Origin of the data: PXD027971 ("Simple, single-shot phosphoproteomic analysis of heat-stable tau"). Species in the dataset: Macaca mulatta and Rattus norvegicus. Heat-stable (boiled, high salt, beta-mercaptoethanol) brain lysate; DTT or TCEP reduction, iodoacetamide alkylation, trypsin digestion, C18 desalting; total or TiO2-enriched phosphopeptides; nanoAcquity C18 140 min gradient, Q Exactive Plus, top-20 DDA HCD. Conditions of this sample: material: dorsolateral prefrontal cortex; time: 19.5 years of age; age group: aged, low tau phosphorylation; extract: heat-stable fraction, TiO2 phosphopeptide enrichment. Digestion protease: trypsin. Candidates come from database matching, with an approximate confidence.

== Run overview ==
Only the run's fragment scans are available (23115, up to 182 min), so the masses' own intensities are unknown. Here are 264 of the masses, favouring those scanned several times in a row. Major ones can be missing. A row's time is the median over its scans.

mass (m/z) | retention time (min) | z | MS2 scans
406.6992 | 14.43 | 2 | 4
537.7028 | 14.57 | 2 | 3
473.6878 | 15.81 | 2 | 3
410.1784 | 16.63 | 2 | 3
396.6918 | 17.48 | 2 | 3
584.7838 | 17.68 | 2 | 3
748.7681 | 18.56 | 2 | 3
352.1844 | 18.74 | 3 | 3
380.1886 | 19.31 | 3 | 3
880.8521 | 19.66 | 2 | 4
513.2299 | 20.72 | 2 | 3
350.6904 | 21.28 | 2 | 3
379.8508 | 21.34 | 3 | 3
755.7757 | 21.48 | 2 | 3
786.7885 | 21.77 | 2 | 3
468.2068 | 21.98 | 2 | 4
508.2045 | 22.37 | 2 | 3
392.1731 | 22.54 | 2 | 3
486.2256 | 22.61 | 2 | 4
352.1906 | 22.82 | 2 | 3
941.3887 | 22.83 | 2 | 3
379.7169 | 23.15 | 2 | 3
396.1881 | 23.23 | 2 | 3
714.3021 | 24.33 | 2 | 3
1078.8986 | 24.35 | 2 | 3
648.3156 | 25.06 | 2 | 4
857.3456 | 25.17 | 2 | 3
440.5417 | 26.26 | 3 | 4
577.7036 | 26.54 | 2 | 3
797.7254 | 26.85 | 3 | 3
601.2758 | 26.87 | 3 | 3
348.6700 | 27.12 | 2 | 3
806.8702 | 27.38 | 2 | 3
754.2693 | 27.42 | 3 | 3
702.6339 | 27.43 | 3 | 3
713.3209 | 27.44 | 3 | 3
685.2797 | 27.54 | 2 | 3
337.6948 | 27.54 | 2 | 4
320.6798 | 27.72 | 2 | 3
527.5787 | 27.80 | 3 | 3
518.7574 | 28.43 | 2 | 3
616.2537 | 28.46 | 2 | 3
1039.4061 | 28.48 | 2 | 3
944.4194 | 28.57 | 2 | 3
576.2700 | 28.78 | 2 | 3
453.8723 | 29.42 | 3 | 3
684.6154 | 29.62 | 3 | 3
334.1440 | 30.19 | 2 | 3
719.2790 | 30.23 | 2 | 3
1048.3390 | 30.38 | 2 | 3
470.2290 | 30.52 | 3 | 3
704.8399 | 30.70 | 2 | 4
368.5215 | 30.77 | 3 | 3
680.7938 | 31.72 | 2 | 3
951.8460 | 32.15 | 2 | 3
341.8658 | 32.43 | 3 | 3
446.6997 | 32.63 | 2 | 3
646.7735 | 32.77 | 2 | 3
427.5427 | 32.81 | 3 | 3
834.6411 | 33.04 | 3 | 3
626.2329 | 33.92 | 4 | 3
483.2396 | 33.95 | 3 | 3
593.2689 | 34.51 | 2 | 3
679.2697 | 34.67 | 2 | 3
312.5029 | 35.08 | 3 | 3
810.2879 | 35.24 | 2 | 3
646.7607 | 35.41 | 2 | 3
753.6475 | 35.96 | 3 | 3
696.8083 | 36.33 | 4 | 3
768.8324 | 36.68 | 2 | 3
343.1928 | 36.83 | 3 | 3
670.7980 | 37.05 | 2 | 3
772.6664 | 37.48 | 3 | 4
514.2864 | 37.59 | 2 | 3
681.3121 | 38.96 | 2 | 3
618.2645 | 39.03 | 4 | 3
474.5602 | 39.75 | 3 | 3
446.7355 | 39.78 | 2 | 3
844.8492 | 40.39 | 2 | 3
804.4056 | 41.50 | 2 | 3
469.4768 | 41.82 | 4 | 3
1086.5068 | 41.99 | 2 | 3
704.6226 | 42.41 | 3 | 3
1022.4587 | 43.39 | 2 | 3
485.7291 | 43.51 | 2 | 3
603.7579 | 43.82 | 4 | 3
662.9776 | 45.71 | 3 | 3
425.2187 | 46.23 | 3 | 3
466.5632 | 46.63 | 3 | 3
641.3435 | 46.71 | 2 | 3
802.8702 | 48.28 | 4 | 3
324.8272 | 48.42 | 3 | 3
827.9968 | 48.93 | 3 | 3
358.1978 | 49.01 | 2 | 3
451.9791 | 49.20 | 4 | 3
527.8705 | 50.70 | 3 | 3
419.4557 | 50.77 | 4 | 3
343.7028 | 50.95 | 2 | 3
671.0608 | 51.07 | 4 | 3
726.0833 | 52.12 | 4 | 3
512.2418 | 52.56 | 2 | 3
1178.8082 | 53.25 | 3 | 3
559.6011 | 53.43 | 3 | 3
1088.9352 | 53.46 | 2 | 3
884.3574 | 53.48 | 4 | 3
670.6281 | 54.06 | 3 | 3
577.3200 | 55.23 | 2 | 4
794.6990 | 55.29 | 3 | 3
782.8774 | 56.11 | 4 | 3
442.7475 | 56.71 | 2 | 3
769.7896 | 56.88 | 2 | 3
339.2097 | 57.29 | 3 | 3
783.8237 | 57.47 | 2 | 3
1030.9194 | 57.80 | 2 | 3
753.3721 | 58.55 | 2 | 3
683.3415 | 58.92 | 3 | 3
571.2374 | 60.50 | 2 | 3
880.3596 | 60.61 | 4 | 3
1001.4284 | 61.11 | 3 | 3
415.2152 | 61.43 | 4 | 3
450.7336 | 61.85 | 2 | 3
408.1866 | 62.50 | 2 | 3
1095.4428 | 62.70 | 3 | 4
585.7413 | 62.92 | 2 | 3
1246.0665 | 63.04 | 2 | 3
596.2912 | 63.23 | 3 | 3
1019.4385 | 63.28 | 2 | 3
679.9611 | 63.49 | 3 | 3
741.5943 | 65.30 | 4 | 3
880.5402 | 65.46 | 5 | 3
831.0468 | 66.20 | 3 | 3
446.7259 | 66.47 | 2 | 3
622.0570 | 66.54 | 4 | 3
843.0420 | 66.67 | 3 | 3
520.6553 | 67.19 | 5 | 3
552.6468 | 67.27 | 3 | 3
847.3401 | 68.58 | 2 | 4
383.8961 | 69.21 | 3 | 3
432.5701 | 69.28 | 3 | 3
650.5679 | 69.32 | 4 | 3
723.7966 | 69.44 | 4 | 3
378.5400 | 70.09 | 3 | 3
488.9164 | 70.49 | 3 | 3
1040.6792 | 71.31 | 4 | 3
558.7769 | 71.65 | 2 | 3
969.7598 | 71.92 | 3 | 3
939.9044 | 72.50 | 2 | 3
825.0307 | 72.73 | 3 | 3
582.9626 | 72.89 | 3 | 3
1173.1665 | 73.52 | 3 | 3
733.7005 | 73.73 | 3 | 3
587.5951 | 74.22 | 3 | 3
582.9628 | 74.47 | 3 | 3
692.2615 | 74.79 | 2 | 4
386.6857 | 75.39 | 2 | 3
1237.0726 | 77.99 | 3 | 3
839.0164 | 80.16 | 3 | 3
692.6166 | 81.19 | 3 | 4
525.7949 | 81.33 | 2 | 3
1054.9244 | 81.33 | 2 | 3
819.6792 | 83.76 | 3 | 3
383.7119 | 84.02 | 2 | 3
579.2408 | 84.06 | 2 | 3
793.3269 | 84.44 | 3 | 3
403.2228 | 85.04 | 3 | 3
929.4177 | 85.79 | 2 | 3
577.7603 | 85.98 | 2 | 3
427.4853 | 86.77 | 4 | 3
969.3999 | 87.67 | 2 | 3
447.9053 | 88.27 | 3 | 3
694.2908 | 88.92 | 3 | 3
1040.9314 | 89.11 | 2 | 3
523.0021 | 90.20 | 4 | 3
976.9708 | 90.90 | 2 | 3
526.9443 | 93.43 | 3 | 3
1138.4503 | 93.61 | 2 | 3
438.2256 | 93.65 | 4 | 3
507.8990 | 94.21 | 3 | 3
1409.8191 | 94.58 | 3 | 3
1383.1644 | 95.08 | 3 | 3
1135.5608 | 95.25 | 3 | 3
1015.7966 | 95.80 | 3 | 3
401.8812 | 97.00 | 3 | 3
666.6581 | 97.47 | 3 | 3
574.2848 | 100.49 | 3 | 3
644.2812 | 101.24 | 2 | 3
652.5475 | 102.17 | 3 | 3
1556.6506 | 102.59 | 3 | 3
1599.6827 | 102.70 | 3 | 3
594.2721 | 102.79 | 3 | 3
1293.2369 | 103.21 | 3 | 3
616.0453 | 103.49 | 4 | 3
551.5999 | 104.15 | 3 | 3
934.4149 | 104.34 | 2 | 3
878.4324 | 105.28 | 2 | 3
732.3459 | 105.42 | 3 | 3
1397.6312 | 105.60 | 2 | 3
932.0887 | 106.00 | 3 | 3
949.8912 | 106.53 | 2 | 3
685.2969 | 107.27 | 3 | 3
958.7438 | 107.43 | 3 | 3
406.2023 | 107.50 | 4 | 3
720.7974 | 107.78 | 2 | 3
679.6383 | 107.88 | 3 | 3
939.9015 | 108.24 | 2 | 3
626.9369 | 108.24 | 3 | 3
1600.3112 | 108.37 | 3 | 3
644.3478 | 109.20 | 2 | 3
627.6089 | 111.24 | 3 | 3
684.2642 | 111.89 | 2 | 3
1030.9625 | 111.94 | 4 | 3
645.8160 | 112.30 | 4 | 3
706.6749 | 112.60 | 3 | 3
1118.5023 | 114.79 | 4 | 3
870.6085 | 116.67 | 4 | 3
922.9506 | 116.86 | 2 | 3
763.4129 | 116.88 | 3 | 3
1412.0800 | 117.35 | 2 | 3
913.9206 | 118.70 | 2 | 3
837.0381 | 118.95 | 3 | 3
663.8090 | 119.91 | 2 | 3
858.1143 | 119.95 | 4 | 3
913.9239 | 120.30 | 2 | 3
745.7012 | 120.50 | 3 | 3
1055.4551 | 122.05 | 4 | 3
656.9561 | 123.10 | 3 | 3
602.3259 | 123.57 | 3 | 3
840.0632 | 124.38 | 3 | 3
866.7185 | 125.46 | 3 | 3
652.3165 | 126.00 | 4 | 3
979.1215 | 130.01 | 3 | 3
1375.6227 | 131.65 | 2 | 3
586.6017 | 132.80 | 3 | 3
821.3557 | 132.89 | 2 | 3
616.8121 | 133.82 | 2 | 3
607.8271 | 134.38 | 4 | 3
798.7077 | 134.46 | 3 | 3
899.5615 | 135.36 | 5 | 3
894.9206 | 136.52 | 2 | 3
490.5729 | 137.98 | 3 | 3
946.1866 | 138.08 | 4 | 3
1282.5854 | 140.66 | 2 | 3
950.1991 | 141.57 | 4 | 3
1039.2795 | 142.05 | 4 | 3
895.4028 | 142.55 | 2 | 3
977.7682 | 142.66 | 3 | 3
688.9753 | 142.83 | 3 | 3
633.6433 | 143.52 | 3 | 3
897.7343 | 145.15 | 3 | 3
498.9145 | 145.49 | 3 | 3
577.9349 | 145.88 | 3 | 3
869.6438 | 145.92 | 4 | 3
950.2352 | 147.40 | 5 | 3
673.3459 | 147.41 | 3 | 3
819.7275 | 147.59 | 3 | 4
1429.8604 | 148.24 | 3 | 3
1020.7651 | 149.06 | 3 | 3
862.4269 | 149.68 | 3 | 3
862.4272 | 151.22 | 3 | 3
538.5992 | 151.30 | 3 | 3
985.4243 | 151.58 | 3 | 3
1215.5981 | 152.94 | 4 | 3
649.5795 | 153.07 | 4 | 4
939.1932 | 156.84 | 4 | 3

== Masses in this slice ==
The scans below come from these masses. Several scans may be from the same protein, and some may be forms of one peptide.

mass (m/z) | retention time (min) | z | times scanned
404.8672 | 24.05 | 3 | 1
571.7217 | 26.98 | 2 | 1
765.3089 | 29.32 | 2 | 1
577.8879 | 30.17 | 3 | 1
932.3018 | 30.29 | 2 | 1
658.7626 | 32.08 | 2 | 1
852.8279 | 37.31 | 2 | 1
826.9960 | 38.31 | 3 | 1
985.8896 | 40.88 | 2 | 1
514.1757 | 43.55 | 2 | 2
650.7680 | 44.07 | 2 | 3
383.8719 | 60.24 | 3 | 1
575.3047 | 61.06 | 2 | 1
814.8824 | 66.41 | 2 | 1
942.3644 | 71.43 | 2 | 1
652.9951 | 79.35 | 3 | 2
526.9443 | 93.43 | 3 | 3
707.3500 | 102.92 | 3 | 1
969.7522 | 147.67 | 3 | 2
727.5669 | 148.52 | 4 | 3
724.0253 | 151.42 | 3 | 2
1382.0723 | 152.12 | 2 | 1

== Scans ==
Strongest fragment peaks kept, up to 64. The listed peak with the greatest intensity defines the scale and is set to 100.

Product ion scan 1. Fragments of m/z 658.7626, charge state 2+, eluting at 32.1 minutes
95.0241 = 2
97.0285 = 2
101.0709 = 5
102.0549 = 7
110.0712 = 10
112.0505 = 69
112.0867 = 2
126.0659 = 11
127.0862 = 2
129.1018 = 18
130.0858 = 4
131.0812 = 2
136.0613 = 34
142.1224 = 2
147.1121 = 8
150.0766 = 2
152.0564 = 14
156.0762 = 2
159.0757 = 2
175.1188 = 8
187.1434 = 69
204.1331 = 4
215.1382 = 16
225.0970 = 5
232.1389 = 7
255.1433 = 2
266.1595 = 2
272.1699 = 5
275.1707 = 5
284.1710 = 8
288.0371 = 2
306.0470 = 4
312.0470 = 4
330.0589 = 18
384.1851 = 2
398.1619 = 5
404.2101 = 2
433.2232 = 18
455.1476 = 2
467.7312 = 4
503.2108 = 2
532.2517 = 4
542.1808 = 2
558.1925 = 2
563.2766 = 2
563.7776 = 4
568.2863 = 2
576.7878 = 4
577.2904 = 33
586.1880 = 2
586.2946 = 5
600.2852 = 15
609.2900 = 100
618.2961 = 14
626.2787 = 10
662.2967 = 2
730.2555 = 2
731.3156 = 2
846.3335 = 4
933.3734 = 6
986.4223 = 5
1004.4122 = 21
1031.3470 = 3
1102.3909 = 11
Peak assignments: 147.11 y1 +K | 204.13 y2 +G | 275.17 y3 +A | 404.21 y4 +E | 662.30 y6 +EE | 1031.35 y9 +SDS[Phospho] | 1102.39 y10 +A | 215.14 b2 +TI | 129.10 y1-H2O | 130.09 y1-NH3 | 731.32 y7-H3PO4 | 933.37 y9-H3PO4 | 1004.41 y10-H3PO4 | 187.14 a2 | 102.05 immonium E
Putative peptide: TIASDS[Phospho]EEEAGK (60%); alternatively TIAS[Phospho]DSEEEAGK (30%)
The fragments leave the site open.
Source protein: Protein IWS1 homolog (IWS1, G7NB48)

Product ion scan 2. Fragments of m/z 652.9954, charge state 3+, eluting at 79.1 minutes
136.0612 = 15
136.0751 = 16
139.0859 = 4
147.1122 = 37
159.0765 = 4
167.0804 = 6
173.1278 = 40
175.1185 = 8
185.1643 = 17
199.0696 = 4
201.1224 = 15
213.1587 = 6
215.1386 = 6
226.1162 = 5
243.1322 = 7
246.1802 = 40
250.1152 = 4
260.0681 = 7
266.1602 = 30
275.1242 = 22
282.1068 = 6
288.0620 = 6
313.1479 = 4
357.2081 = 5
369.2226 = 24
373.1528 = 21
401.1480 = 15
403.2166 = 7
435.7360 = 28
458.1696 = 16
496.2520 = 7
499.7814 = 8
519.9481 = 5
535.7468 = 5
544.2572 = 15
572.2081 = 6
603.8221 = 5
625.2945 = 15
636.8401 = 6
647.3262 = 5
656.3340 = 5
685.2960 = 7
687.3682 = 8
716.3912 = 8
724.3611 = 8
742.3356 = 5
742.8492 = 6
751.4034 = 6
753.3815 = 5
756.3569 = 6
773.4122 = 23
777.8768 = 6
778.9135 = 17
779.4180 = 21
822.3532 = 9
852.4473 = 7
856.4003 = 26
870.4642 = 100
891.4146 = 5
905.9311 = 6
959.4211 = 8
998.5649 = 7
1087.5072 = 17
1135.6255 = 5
Peak assignments: 147.11 y1 +K | 959.42 y9 | 1087.51 y10 +K | 544.26 y10²⁺ | 870.46 b7 | 435.74 b7²⁺ | 998.56 b8 +K | 499.78 b8²⁺ | 751.40 b13²⁺ | 905.93 b16²⁺ +S[Phospho]AA | 201.12 y2-NH3 | 535.75 y10-NH3²⁺ | 852.45 b7-H2O | 647.33 precursor-NH3³⁺
Putative peptide: KEEWLLAKMAVAMS[Phospho]AAK (40%); alternatively something else (60%)
Source protein: 2-oxoisovalerate dehydrogenase subunit alpha (Bckdha, A0ABK0LL10, Rattus norvegicus), if the peptide is right

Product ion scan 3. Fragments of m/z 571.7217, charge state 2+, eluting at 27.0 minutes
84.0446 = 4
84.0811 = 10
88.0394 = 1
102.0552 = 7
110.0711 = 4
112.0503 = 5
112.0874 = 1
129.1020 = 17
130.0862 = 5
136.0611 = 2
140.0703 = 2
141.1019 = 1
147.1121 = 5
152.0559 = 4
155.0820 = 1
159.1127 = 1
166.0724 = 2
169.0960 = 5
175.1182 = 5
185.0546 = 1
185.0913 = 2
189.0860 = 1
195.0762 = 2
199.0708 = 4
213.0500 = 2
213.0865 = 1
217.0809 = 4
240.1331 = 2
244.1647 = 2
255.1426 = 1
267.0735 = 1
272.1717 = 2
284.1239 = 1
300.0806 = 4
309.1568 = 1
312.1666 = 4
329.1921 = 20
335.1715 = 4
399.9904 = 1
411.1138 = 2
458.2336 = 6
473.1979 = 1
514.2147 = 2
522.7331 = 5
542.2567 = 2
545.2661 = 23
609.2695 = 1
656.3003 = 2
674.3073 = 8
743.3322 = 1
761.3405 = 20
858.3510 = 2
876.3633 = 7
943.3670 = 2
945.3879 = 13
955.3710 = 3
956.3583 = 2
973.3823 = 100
Peak assignments: 175.12 y1 +R | 272.17 y2 +P | 329.19 y3 +G | 458.23 y4 +E | 545.27 y5 +S | 674.31 y6 +E | 761.34 y7 +S | 876.36 y8 +D | 267.07 b2 +VS[Phospho] | 255.14 y2-NH3 | 312.17 y3-NH3 | 656.30 y6-H2O | 743.33 y7-H2O | 858.35 y8-H2O | 945.39 y9-H3PO4 | 473.20 y9-H3PO4²⁺ | 169.10 b2-H3PO4 | 284.12 b3-H3PO4 | 522.73 precursor-H3PO4²⁺ | 84.04 immonium E-H2O | 88.04 immonium D | 102.06 immonium E | 112.09 immonium R-NH3
Putative peptide: VS[Phospho]DSESEGPR (99%)
Source protein: Protein IWS1 homolog (IWS1, G7NB48)

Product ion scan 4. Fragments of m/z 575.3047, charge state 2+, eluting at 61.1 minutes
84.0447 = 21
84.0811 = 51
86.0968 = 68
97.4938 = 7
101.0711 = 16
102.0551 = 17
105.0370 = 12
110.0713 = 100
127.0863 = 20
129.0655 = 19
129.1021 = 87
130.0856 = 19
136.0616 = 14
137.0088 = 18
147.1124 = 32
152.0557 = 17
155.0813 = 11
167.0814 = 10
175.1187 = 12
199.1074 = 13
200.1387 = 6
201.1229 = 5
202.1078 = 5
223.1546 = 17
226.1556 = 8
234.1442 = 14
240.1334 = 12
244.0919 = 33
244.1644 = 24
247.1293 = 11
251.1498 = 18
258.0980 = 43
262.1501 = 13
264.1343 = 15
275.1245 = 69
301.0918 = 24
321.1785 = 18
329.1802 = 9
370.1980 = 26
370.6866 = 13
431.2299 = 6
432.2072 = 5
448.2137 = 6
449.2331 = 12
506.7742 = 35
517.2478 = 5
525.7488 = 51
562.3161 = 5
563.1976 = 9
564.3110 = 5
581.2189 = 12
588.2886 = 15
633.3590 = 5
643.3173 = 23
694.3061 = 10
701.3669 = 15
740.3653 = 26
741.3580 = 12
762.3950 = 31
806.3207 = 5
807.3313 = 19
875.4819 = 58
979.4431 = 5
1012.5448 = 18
Peak assignments: 147.11 y1 +K | 234.14 y2 +S | 321.18 y3 +S | 449.23 y4 +Q | 562.32 y5 +L | 633.36 y6 +A | 762.40 y7 +E | 875.48 y8 +L | 1012.54 y9 +H | 506.77 y9²⁺ | 275.12 b2 +HH | 517.25 b4 +LE | 588.29 b5 +A | 701.37 b6 +L | 129.10 y1-H2O | 130.09 y1-NH3 | 431.23 y4-H2O | 432.21 y4-NH3 | 370.20 b3-H2O | 247.13 a2 | 223.15 int. HL-CO | 251.15 int. HL | 329.18 int. LQS | 84.04 immonium E-H2O | 84.08 immonium K-NH3 | 86.10 immonium L/I | 101.07 immonium Q | 102.06 immonium E | 110.07 immonium H
Putative peptide: HHLEALQSSK (99%)
Source protein: Amphiphysin (AMPH, F7GZS4)

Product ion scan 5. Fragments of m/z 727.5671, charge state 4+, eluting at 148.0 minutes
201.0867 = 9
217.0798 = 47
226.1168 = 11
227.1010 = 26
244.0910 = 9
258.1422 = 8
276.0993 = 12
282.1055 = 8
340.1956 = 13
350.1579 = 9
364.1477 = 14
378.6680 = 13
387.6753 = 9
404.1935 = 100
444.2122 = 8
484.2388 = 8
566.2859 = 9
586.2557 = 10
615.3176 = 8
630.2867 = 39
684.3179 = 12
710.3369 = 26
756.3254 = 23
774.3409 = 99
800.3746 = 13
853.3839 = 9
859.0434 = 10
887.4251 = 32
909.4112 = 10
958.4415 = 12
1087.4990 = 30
Peak assignments: 404.19 b4 | 630.29 b6 +PE | 774.34 b8 +SG | 387.68 b8²⁺ | 887.43 b9 +L | 444.21 b9²⁺ | 1087.50 b11 +AE | 217.08 y2-H3PO4 | 340.20 b4-CH4SO | 566.29 b6-CH4SO | 350.16 b7-H2O²⁺ | 756.33 b8-H2O | 378.67 b8-H2O²⁺ | 201.09 int. AE | 226.12 int. GAP | 227.10 int. PE | 244.09 int. NE | 258.14 int. SGL | 276.10 int. M[Oxidation]GA | 364.15 int. AEY | 484.24 int. PESGL
Putative peptide: KM[Oxidation]GAPESGLAEYLFDKHTLGDSDNES[Phospho] (50%); alternatively KM[Oxidation]GAPESGLAEYLFDKHTLGDS[Phospho]DNES (25%); alternatively KM[Oxidation]GAPESGLAEYLFDKHT[Phospho]LGDSDNES (15%)
The fragments leave the site open.
Source protein: Ferritin (LOC699053, F7F2L7)

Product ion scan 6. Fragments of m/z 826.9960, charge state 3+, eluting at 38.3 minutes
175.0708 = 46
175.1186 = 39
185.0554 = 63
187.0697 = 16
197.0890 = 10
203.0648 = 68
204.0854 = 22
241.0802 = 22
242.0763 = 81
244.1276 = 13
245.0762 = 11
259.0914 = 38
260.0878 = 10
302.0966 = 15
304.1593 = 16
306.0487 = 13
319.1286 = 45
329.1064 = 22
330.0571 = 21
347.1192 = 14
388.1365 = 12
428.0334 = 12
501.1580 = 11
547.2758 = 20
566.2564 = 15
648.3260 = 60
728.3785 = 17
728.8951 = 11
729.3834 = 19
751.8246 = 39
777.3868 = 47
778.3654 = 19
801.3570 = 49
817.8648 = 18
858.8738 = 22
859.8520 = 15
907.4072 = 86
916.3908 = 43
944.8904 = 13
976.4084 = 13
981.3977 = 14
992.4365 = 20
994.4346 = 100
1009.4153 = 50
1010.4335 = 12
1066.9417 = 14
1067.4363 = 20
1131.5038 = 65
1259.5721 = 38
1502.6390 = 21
Peak assignments: 175.12 y1 +R | 304.16 y2 +E | 547.28 y5 +GSV | 648.33 y6 +T | 907.41 y9 +GSD | 994.43 y10 +S | 1131.50 y11 +H | 566.26 y11²⁺ | 1259.57 y12 +Q | 1502.64 y14 +NE | 751.82 y14²⁺ | 801.36 y15²⁺ +V | 858.87 y16²⁺ +D | 916.39 y17²⁺ +D | 1009.42 y19²⁺ +GE | 1066.94 y20²⁺ +D | 203.06 b2 +DS | 260.09 b3 +G | 347.12 b4 +S | 185.06 b2-H2O | 242.08 b3-H2O | 329.11 b4-H2O | 501.16 b6-H2O | 175.07 a2 | 187.07 int. GE | 244.13 int. GSV | 245.08 int. ED | 302.10 int. DGE | 1067.44 y20²⁺+i
Putative peptide: DSGSDGEDDVNEQHSGSDTGSVER (99%)
Source protein: Protein IWS1 homolog (IWS1, G7NB48)

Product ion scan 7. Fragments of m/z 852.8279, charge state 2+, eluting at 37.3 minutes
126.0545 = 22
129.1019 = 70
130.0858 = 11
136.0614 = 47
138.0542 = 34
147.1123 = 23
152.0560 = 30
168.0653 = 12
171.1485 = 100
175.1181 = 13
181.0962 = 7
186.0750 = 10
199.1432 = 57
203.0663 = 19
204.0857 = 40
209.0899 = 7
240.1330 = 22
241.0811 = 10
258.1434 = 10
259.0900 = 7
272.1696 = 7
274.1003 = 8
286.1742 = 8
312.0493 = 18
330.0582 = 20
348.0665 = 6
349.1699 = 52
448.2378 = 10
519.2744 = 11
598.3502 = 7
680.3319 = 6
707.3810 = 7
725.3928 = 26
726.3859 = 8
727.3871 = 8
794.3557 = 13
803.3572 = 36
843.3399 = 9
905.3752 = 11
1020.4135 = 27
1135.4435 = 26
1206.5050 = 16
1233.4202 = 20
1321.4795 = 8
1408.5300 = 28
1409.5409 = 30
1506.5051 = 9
Peak assignments: 147.11 y1 +K | 349.17 y3 +SD | 448.24 y4 +V | 519.27 y5 +A | 1233.42 y11 | 1506.51 y14 +SDA | 199.14 b2 +VV | 286.17 b3 +S | 129.10 y1-H2O | 130.09 y1-NH3 | 905.38 y9-H3PO4 | 1020.41 y10-H3PO4 | 1408.53 y14-H3PO4 | 171.15 a2 | 203.07 int. SD | 240.13 int. AVS-H2O | 258.14 int. AVS | 274.10 int. SDA | 1409.54 y14-H3PO4+i
Putative peptide: VVSDADDS[Phospho]DSDAVSDK (55%); alternatively VVSDADDSDS[Phospho]DAVSDK (40%)
The fragments leave the site open.
Source protein: Protein IWS1 homolog (IWS1, G7NB48)

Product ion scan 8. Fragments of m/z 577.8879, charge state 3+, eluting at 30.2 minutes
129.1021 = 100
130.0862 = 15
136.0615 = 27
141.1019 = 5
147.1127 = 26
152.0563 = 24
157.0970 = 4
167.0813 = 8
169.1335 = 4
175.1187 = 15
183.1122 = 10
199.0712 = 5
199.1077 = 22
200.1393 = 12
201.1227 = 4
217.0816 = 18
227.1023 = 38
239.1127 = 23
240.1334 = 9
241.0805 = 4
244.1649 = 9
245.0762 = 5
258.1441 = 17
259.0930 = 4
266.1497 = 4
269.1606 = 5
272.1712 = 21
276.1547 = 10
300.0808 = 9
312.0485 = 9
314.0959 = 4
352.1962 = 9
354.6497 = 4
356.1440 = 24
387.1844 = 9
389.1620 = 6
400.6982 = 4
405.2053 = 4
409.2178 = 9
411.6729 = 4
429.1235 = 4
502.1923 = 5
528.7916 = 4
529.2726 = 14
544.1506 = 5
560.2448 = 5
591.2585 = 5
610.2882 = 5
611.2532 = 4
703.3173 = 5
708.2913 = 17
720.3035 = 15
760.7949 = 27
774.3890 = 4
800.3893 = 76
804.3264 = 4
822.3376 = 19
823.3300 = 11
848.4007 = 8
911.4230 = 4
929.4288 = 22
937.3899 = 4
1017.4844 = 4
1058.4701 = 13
Peak assignments: 147.11 y1 +K | 276.15 y2 +E | 405.21 y3 +E | 591.26 y5 +GE | 720.30 y6 +E | 848.40 y7 +K | 611.25 y10²⁺ +EDE | 129.10 y1-H2O | 130.09 y1-NH3 | 258.14 y2-H2O | 387.18 y3-H2O | 760.79 y13-H3PO4²⁺ | 201.12 a2
Putative peptide: LDS[Phospho]DEDEKEGEEEK (99%)
Source protein: Protein IWS1 homolog (IWS1, G7NB48)

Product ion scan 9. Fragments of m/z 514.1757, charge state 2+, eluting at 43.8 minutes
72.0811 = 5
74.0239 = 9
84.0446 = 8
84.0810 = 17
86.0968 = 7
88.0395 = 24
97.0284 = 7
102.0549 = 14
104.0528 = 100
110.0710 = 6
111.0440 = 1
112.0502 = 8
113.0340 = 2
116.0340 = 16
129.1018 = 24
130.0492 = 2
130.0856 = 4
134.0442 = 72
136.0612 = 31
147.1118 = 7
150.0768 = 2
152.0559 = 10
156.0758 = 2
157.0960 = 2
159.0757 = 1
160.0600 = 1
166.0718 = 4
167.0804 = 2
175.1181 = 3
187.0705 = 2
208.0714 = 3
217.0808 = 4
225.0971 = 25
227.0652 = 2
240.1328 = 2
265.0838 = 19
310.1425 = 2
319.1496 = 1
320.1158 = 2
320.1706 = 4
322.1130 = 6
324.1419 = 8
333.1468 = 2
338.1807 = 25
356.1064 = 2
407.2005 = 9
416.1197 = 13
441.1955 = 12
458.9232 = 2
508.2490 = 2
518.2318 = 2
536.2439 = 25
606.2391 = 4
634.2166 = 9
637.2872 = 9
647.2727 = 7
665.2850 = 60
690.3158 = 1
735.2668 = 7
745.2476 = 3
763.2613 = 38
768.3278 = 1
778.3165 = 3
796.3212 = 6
Peak assignments: 134.04 y1 +D | 265.08 y2 +M | 225.10 b2 +SH | 338.18 b3 +I | 634.22 b5 +S[Phospho]E | 763.26 b6 +E | 116.03 y1-H2O | 320.17 b3-H2O | 407.20 b4-H3PO4 | 536.24 b5-H3PO4 | 665.29 b6-H3PO4 | 745.25 b6-H2O | 333.15 b6-H3PO4²⁺ | 796.32 b7-H3PO4 | 735.27 a6 | 84.04 immonium E-H2O | 86.10 immonium L/I | 88.04 immonium D | 102.05 immonium E | 104.05 immonium M | 110.07 immonium H
Putative peptide: SHIS[Phospho]EEMD (99%)
Source protein: Serine/arginine-rich splicing factor 1 (Srsf1, A0A8I6GMR8, Rattus norvegicus)

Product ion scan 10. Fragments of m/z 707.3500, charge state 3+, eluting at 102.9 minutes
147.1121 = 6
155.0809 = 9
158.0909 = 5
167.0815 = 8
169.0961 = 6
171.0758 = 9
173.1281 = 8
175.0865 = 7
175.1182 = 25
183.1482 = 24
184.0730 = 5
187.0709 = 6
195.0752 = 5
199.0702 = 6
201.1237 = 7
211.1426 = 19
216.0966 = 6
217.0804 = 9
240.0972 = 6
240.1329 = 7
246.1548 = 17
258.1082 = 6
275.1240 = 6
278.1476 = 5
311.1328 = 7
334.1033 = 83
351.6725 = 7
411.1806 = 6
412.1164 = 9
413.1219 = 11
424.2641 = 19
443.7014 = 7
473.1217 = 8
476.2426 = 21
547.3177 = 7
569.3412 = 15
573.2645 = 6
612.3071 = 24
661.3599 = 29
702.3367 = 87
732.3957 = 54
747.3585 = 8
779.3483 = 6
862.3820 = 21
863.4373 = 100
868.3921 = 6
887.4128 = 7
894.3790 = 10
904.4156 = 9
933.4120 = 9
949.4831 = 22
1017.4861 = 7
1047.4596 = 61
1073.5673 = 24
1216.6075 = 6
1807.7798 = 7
Peak assignments: 175.12 y1 +R | 547.32 y5 | 661.36 y6 +N | 732.40 y7 +A | 863.44 y8 +M | 1073.57 y10 +PL | 747.36 b6 | 862.38 b7 +D | 933.41 b8 +A | 1047.46 b9 +N | 158.09 y1-NH3 | 424.26 b4-H3PO4 | 949.48 b9-H3PO4 | 183.15 int. PL-CO | 187.07 int. DA | 211.14 int. PL
Putative peptide: VRVS[Phospho]PQDANPLMANGTLTR (99%)
Source protein: Catenin delta 1 (CTNND1, F6QHE6)

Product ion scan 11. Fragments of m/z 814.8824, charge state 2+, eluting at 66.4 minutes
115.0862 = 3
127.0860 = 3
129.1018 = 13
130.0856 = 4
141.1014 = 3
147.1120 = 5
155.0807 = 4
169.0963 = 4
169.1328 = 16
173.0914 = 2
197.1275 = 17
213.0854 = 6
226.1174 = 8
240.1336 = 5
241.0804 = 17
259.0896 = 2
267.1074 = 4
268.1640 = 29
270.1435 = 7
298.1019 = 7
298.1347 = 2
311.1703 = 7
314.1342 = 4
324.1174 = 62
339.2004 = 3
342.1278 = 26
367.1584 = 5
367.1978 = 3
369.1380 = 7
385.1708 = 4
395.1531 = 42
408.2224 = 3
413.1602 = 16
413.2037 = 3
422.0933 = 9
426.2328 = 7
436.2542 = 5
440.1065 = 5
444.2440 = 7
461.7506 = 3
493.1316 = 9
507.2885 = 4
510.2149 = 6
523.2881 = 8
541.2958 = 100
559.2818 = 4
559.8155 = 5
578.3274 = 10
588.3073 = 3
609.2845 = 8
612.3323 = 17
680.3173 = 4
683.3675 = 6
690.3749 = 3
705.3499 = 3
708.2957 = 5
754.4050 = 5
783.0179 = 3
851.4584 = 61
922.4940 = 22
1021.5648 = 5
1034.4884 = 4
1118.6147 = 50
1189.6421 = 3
Peak assignments: 147.11 y1 +K | 444.24 y4 +PAE | 541.30 y5 +P | 612.33 y6 +A | 683.37 y7 +A | 754.41 y8 +A | 851.46 y9 +P | 426.23 y9²⁺ | 922.49 y10 +A | 461.75 y10²⁺ | 1021.56 y11 +V | 1118.61 y12 +P | 559.82 y12²⁺ | 1189.64 y13 +A | 440.11 b3 +[Acetyl]-S[Phospho]ET | 129.10 y1-H2O | 130.09 y1-NH3 | 523.29 y5-H2O | 241.08 b2-H3PO4 | 342.13 b3-H3PO4 | 422.09 b3-H2O | 413.16 b4-H3PO4 | 493.13 b4-H2O | 510.21 b5-H3PO4 | 609.28 b6-H3PO4 | 680.32 b7-H3PO4 | 141.10 int. AP-CO | 155.08 int. TA-H2O | 169.10 int. AP | 169.13 int. PV-CO | 173.09 int. TA | 197.13 int. PV | 240.13 int. APA | 268.16 int. APV | 270.14 int. TAP | 311.17 int. APAA | 339.20 int. APVA | 408.22 int. PAAAP | 436.25 int. PVAPA | 507.29 int. PVAPAA
Putative peptide: [Acetyl]-S[Phospho]ETAPVAPAAAPPAEK (80%); alternatively [Acetyl]-SET[Phospho]APVAPAAAPPAEK (20%)
The fragments leave the site open.
Source protein: a variant or close relative of Histone H1b (EGK_14550, A0A8J8XDH1)

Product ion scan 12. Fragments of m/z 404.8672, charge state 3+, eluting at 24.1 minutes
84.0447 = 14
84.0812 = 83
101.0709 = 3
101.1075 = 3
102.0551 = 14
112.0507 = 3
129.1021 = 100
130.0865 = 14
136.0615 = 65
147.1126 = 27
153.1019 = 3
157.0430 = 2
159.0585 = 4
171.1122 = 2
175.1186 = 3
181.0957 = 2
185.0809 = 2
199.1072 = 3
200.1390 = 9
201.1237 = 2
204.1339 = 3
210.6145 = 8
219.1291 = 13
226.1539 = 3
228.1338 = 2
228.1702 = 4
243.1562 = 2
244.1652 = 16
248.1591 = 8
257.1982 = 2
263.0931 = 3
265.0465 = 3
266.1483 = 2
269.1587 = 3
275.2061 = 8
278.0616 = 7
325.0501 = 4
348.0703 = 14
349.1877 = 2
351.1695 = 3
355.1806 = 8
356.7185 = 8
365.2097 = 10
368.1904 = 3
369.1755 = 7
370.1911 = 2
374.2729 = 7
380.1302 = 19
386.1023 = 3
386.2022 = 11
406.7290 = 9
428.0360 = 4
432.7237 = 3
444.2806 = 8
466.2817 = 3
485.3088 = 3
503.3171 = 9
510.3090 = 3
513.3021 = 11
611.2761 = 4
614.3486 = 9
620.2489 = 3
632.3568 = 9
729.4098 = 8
Peak assignments: 147.11 y1 +K | 275.21 y2 +K | 374.27 y3 +V | 503.32 y4 +E | 632.36 y5 +E | 729.41 y6 +P | 365.21 y6²⁺ | 129.10 y1-H2O | 130.09 y1-NH3 | 485.31 y4-H2O | 243.16 y4-H2O²⁺ | 614.35 y5-H2O | 406.73 y7-H3PO4²⁺ | 199.11 b2-NH3 | 386.20 b4-H3PO4 | 101.11 a1 | 84.04 immonium E-H2O | 84.08 immonium K-NH3 | 102.06 immonium E
Putative peptide: KSST[Phospho]PEEVKK (80%); alternatively KSS[Phospho]TPEEVKK (10%); alternatively KS[Phospho]STPEEVKK (10%)
The fragments leave the site open.
Source protein: Cofilin 1 (CFL1, A0A1D5RAM4)

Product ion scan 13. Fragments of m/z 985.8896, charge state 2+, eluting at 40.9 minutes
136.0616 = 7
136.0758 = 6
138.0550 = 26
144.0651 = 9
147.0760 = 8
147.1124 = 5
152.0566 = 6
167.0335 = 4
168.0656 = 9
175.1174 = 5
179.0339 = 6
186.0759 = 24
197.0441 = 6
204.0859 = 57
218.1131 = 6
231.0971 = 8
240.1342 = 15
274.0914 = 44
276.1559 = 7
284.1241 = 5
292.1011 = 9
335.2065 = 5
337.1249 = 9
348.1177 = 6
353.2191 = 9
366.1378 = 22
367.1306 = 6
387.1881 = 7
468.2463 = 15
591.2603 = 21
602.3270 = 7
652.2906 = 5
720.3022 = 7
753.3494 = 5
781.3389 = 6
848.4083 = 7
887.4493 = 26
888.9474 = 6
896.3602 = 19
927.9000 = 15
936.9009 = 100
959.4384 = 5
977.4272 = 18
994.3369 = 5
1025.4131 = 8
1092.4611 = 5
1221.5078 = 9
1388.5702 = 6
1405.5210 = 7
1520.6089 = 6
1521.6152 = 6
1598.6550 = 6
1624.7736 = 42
Against scan 8, the neutral mass is about 239.12 Da heavier. Shared peaks include that scan's y1, y2, y5, y6 and y7.
Peak assignments: 147.11 y1 +K | 276.16 y2 +E | 591.26 y5 +GEE | 720.30 y6 +E | 848.41 y7 +K | 977.43 y8 +E | 1092.46 y9 +D | 1221.51 y10 +E | 240.13 b2 +[Gln->pyro-Glu]-QK | 353.22 b3 +L | 468.25 b4 +D | 994.34 b8 | 387.19 y3-H2O | 959.44 y8-H2O | 1520.61 y13-H3PO4 | 335.21 b3-H2O | 652.29 b6-H3PO4 | 781.34 b7-H3PO4 | 896.36 b8-H3PO4 | 1025.41 b9-H3PO4 | 936.90 precursor-H3PO4²⁺ | 1521.62 y13-H3PO4+i
Putative peptide: [Gln->pyro-Glu]-QKLDS[Phospho]DEDEKEGEEEK (99%)
Source protein: Protein IWS1 homolog (IWS1, G7NB48)

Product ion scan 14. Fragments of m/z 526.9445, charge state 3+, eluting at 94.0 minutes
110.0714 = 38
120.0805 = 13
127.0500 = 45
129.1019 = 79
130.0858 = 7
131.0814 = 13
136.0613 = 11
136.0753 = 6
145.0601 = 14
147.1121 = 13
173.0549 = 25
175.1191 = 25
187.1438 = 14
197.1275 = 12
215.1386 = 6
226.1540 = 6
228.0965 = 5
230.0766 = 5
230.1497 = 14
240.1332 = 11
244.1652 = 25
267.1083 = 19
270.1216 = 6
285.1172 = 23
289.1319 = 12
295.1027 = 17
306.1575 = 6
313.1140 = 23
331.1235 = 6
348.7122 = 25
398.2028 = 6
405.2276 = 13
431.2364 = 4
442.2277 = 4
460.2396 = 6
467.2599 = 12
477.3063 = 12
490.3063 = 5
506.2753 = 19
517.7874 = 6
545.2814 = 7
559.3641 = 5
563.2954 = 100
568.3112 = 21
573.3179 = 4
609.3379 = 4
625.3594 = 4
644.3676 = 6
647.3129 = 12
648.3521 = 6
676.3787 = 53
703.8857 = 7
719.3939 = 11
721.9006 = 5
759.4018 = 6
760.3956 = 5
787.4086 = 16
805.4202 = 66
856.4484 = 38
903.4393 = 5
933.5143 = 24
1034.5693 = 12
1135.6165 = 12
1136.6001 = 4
Peak assignments: 175.12 y1 +R | 306.16 y2 +M | 405.23 y3 +V | 506.28 y4 +T | 563.30 y5 +G | 676.38 y6 +L | 805.42 y7 +E | 933.51 y8 +K | 467.26 y8²⁺ | 1034.57 y9 +T | 517.79 y9²⁺ | 1135.62 y10 +T | 568.31 y10²⁺ | 703.89 y13²⁺ +GTI | 173.05 b2 +GD | 230.08 b3 +G | 331.12 b4 +T | 903.44 b9 | 289.13 y2-NH3 | 545.28 y5-H2O | 787.41 y7-H2O | 313.11 b4-H2O | 145.06 a2 | 187.14 int. TI-CO | 197.13 int. TI-H2O | 215.14 int. TI | 230.15 int. TK | 460.24 int. TTKE
Putative peptide: GDGTITTKELGTVMR (99%)
Source protein: Calmodulin-1 (Calm1, P0DP29, Rattus norvegicus)

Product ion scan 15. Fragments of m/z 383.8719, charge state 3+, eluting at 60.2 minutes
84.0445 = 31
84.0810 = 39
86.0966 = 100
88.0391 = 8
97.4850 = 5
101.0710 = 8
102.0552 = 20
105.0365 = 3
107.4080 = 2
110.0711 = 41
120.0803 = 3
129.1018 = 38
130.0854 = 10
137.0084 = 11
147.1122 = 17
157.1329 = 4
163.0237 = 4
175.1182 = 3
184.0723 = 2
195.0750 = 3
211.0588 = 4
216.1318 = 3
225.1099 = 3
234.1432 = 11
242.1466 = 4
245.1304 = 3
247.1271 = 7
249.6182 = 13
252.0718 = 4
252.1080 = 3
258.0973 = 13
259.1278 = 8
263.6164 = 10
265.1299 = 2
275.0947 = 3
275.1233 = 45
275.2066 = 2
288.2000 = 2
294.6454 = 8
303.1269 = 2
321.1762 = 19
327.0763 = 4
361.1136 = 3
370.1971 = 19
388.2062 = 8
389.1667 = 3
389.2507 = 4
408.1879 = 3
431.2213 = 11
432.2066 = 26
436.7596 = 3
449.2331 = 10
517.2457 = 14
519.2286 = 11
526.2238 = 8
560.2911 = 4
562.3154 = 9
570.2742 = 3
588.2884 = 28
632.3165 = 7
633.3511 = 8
The same neutral mass as scan 4, at another charge. Shared peaks include scan 4's b4, b5, y1, y2, y3, y4, y5 and y6.
Peak assignments: 147.11 y1 +K | 234.14 y2 +S | 321.18 y3 +S | 449.23 y4 +Q | 562.32 y5 +L | 633.35 y6 +A | 275.12 b2 +HH | 388.21 b3 +L | 517.25 b4 +E | 259.13 b4²⁺ | 588.29 b5 +A | 294.65 b5²⁺ | 129.10 y1-H2O | 130.09 y1-NH3 | 216.13 y2-H2O | 431.22 y4-H2O | 432.21 y4-NH3 | 370.20 b3-H2O | 570.27 b5-H2O | 247.13 a2 | 560.29 a5 | 242.15 int. LQ | 303.13 int. QSS | 84.04 immonium E-H2O | 84.08 immonium K-NH3 | 86.10 immonium L/I | 101.07 immonium Q | 102.06 immonium E | 110.07 immonium H
Putative peptide: HHLEALQSSK (99%)
Source protein: Amphiphysin (AMPH, F7GZS4)

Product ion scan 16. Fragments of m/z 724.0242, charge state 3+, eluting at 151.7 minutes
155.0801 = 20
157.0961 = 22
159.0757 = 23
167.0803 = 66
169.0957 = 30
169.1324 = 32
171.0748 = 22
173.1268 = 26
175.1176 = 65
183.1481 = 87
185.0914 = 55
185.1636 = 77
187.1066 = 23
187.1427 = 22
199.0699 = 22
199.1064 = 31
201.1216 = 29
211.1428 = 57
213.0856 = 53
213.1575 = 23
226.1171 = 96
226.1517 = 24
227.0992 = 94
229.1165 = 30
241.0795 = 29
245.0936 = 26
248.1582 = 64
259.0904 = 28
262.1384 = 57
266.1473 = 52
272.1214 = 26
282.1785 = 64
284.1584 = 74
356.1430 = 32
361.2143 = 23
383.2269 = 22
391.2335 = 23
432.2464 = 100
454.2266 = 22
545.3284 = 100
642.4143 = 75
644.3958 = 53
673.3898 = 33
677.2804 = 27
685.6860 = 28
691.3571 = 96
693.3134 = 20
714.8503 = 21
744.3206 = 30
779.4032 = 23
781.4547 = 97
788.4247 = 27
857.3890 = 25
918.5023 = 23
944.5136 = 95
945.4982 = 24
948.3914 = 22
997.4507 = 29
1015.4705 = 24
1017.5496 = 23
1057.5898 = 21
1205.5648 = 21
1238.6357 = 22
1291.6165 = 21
Peak assignments: 262.14 y2 +DK | 432.25 y4 +GL | 545.33 y5 +L | 644.40 y6 +V | 781.45 y7 +H | 391.23 y7²⁺ | 944.51 y8 +Y | 1057.59 y9 +L | 1015.47 b10-H3PO4 | 1291.62 b12-H3PO4 | 714.85 b13-H3PO4²⁺ | 691.36 precursor-H3PO4³⁺
Putative peptide: QRSLS[Phospho]TSGESLYHVLGLDK (25%); alternatively QRSLSTSGES[Phospho]LYHVLGLDK (15%); alternatively QRS[Phospho]LSTSGESLYHVLGLDK (15%); alternatively QRSLSTS[Phospho]GESLYHVLGLDK (15%); alternatively something else (30%)
The fragments leave the site open.
Source protein: DnaJ homolog subfamily C member 5 (Dnajc5, P60905, Rattus norvegicus), if the peptide is right

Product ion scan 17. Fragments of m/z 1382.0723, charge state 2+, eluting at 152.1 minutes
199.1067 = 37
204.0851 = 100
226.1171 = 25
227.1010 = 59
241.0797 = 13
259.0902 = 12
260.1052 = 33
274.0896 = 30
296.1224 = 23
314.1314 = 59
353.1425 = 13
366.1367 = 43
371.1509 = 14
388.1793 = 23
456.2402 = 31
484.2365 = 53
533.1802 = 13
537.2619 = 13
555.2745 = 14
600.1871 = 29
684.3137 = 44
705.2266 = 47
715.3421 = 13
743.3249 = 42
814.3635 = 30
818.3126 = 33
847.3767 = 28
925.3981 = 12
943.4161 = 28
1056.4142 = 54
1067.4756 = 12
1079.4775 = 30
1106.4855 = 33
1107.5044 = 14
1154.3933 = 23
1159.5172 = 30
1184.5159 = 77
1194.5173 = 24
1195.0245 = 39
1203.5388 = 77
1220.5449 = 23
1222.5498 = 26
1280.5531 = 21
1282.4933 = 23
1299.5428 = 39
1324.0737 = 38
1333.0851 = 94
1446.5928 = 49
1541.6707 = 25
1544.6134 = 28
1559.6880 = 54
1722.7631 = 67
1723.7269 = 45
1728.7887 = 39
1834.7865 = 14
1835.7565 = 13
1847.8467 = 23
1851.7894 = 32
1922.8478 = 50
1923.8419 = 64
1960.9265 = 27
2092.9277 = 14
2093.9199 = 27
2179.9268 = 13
Peak assignments: 1154.39 y10 | 1282.49 y11 +K | 1544.61 y13 +FD | 1067.48 y18²⁺ | 260.11 b3 +MGA | 743.32 b8 | 814.36 b9 +A | 943.42 b10 +E | 1106.49 b11 +Y | 1847.85 b17 | 1960.93 b18 +L | 533.18 y5-H3PO4 | 705.23 y7-H3PO4 | 818.31 y8-H3PO4 | 1056.41 y10-H3PO4 | 1184.52 y11-H3PO4 | 1299.54 y12-H3PO4 | 1446.59 y13-H3PO4 | 1559.69 y14-H3PO4 | 1722.76 y15-H3PO4 | 1851.79 y16-H3PO4 | 1922.85 y17-H3PO4 | 2092.93 y19-H3PO4 | 1203.54 y22-H3PO4²⁺ | 925.40 b10-H2O | 1728.79 b16-H2O | 1280.55 b24-H3PO4²⁺ | 715.34 a8 | 1333.09 precursor-H3PO4²⁺ | 199.11 int. PE-CO | 226.12 int. GAP | 227.10 int. PE | 296.12 int. PES-H2O | 314.13 int. PES | 484.24 int. PESGL | 555.27 int. PESGLA | 1923.84 y17-H3PO4+i | 2093.92 y19-H3PO4+i
Putative peptide: MGAPESGLAEYLFDKHTLGDS[Phospho]DNES (95%)
Source protein: Ferritin (LOC699053, F7F2L7)

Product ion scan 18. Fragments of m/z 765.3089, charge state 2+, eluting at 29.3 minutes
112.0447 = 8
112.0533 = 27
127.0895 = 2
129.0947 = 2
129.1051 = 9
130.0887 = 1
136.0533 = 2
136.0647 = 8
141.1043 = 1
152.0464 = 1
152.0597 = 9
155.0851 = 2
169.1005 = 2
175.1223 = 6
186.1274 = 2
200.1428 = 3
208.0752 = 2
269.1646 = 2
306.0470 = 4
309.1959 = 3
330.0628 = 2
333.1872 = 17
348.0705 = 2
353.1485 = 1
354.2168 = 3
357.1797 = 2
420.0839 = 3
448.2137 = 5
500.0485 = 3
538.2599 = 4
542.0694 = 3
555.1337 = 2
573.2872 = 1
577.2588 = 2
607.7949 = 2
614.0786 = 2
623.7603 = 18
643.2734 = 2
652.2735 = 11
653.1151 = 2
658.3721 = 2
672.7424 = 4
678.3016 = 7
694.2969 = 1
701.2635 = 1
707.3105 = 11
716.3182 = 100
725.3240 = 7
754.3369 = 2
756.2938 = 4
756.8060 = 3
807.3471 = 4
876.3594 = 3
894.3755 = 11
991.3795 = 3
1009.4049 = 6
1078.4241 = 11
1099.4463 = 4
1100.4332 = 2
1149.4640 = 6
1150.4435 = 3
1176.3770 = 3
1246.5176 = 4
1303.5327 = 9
Peak assignments: 175.12 y1 +R | 333.19 y3 +AS | 448.21 y4 +D | 577.26 y5 +E | 678.30 y6 +T | 807.35 y7 +E | 894.38 y8 +S | 1009.40 y9 +D | 672.74 y12²⁺ +PAS[Phospho] | 701.26 y13²⁺ +G | 186.13 b2 +KG | 354.22 b4 +PA | 876.36 y8-H2O | 991.38 y9-H2O | 1078.42 y10-H3PO4 | 1149.46 y11-H3PO4 | 1246.52 y12-H3PO4 | 623.76 y12-H3PO4²⁺ | 1303.53 y13-H3PO4 | 652.27 y13-H3PO4²⁺ | 169.10 b2-NH3 | 538.26 b6-H3PO4 | 754.34 b8-H3PO4 | 1099.45 b11-H3PO4 | 716.32 precursor-H3PO4²⁺ | 756.29 precursor-H2O²⁺ | 756.81 precursor-NH3²⁺
Putative peptide: KGPAS[Phospho]DSETEDASR (99%)
Source protein: Protein IWS1 homolog (IWS1, G7NB48)

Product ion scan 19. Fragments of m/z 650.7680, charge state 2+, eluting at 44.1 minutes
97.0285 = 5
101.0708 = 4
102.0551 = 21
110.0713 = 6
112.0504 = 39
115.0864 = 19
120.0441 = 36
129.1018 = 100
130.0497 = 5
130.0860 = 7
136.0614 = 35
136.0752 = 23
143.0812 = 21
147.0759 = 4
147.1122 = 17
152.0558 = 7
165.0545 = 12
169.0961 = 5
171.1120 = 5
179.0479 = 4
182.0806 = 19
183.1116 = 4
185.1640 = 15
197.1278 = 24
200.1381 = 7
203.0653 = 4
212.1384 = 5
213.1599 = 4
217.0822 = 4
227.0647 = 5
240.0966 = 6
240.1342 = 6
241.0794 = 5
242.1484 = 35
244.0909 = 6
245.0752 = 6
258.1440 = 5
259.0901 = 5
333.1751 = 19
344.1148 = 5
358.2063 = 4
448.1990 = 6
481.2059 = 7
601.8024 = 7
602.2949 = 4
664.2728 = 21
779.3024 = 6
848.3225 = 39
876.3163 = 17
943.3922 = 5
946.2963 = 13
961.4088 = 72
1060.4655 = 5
Peak assignments: 147.11 y1 +K | 333.18 y3 +GE | 448.20 y4 +D | 664.27 y6 +SE | 779.30 y7 +D | 946.30 y8 +S[Phospho] | 143.08 b2 +AA | 242.15 b3 +V | 129.10 y1-H2O | 130.09 y1-NH3 | 258.14 y2-H2O | 848.32 y8-H3PO4 | 961.41 y9-H3PO4 | 481.21 y9-H3PO4²⁺ | 1060.47 y10-H3PO4 | 115.09 a2 | 102.06 immonium E
Putative peptide: AAVLS[Phospho]DSEDGEK (99%)
Source protein: Protein IWS1 homolog (IWS1, G7NB48)

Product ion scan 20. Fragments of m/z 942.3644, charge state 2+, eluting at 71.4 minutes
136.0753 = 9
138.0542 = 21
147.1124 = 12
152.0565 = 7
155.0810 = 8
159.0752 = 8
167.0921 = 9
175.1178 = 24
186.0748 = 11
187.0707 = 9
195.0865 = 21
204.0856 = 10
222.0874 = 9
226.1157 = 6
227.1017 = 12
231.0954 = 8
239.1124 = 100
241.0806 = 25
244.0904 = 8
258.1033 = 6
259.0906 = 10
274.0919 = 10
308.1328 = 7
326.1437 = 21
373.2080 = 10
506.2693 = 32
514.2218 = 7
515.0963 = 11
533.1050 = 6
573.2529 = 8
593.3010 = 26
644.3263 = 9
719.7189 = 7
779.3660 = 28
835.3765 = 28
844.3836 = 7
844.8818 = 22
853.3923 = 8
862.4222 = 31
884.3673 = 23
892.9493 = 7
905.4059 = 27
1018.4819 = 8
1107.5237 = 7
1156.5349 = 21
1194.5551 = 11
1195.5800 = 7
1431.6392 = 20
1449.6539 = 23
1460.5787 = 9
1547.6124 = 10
Peak assignments: 175.12 y1 +R | 506.27 y4 +PFS | 593.30 y5 +S | 779.37 y7 +GE | 239.11 b2 +TH | 326.14 b3 +S | 514.22 b5 +TS | 905.41 y9-H3PO4 | 1018.48 y10-H3PO4 | 308.13 b3-H2O
Putative peptide: THSTSSS[Phospho]IGS[Phospho]GESPFSR (45%); alternatively THSTSS[Phospho]SIGS[Phospho]GESPFSR (45%)
The fragments leave the site open.
Source protein: Protein NDRG3 (Ndrg3, Q6AYR2, Rattus norvegicus)

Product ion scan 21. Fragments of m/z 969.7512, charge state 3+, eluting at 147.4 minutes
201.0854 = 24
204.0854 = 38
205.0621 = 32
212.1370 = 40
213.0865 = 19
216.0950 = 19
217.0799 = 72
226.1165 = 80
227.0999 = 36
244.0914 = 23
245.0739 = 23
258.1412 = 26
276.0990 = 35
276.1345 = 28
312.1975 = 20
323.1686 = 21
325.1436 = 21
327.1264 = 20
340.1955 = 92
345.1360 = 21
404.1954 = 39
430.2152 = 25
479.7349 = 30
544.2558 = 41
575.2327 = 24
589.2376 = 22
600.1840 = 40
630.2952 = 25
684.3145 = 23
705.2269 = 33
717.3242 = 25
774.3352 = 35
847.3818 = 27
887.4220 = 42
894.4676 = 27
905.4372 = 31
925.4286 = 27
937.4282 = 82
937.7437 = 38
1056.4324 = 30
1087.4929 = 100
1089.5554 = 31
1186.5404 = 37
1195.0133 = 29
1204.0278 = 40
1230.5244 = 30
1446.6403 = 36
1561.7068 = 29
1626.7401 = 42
Peak assignments: 276.13 b2 +KM[Oxidation] | 404.20 b4 +GA | 630.30 b6 +PE | 717.32 b7 +S | 774.34 b8 +G | 887.42 b9 +L | 479.73 b10²⁺ +A | 1087.49 b11 +E | 544.26 b11²⁺ | 217.08 y2-H2O | 705.23 y7-H3PO4 | 1056.43 y10-H3PO4 | 1446.64 y13-H3PO4 | 1195.01 y21-H2O²⁺ | 212.14 b2-CH4SO | 340.20 b4-CH4SO | 894.47 b10-CH4SO | 937.43 b17-NH3²⁺ | 226.12 int. GAP | 276.10 int. M[Oxidation]GA
Putative peptide: KM[Oxidation]GAPESGLAEYLFDKHTLGDS[Phospho]DNES (50%); alternatively KM[Oxidation]GAPESGLAEYLFDKHTLGDSDNES[Phospho] (25%); alternatively KM[Oxidation]GAPESGLAEYLFDKHT[Phospho]LGDSDNES (10%)
The fragments leave the site open.
Source protein: Ferritin (LOC699053, F7F2L7)

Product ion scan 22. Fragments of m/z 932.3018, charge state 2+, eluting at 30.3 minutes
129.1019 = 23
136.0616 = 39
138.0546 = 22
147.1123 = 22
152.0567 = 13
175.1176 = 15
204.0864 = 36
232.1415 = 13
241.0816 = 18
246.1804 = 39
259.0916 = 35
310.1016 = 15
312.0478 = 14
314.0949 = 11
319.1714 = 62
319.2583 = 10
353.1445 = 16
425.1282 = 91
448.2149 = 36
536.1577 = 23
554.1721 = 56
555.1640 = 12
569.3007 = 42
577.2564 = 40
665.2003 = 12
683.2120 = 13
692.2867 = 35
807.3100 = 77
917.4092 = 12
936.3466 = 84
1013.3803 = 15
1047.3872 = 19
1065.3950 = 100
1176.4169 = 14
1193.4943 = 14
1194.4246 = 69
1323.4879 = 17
Peak assignments: 175.12 y1 +R | 232.14 y2 +G | 319.17 y3 +S | 448.21 y4 +E | 577.26 y5 +E | 692.29 y6 +D | 807.31 y7 +D | 936.35 y8 +E | 1065.40 y9 +E | 1194.42 y10 +E | 1323.49 y11 +E | 259.09 b2 +EE | 1047.39 y9-H2O | 1176.42 y10-H2O | 241.08 b2-H2O
Putative peptide: EES[Phospho]DEEEEDDEESGR (99%)
Source protein: RNA-binding protein 33 (RBM33, F7E9S1)

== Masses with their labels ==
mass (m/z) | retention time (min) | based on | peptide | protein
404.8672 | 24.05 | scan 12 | KSST[Phospho]PEEVKK (site uncertain) | CFL1
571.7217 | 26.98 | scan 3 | VS[Phospho]DSESEGPR | IWS1
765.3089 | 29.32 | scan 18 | KGPAS[Phospho]DSETEDASR | IWS1
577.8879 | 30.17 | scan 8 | LDS[Phospho]DEDEKEGEEEK | IWS1
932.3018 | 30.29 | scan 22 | EES[Phospho]DEEEEDDEESGR | RBM33
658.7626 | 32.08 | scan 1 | TIASDS[Phospho]EEEAGK (site uncertain) | IWS1
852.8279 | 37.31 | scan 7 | VVSDADDS[Phospho]DSDAVSDK (site uncertain) | IWS1
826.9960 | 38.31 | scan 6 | DSGSDGEDDVNEQHSGSDTGSVER | IWS1
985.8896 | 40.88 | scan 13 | [Gln->pyro-Glu]-QKLDS[Phospho]DEDEKEGEEEK | IWS1
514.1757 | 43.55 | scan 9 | SHIS[Phospho]EEMD | Srsf1
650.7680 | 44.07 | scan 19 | AAVLS[Phospho]DSEDGEK | IWS1
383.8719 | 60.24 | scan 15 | HHLEALQSSK | AMPH
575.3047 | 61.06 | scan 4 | HHLEALQSSK | AMPH
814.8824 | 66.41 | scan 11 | [Acetyl]-S[Phospho]ETAPVAPAAAPPAEK (site uncertain) | a variant or close relative of Histone H1b (A0A8J8XDH1)
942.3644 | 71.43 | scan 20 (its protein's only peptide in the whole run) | THSTSSS[Phospho]IGS[Phospho]GESPFSR (site uncertain) | Ndrg3 (rests on one peptide)
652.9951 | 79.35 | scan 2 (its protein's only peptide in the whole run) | KEEWLLAKMAVAMS[Phospho]AAK (only a guess) | Bckdha, if the peptide is right (rests on one peptide)
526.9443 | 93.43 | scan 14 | GDGTITTKELGTVMR | Calm1
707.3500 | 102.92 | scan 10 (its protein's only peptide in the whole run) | VRVS[Phospho]PQDANPLMANGTLTR | CTNND1 (rests on one peptide)
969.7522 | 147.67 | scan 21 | KM[Oxidation]GAPESGLAEYLFDKHTLGDS[Phospho]DNES (site uncertain) | Ferritin (F7F2L7)
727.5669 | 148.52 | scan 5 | KM[Oxidation]GAPESGLAEYLFDKHTLGDSDNES[Phospho] (site uncertain) | Ferritin (F7F2L7)
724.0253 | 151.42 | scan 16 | QRSLS[Phospho]TSGESLYHVLGLDK (only a guess) | Dnajc5, if the peptide is right
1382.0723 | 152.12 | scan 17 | MGAPESGLAEYLFDKHTLGDS[Phospho]DNES | Ferritin (F7F2L7)

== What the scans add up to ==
- Scans 1, 3, 6, 7, 8, 13, 18 and 19: 8 peptides of Protein IWS1 homolog (IWS1, G7NB48). These scans cover residues 24-47, 299-322, 373-388, 394-405, 413-428 and 435-446 of its 819 residues.
- Scans 5, 17 and 21: 2 peptides of Ferritin (LOC699053, F7F2L7). These scans cover residues 158-183 of its 183 residues.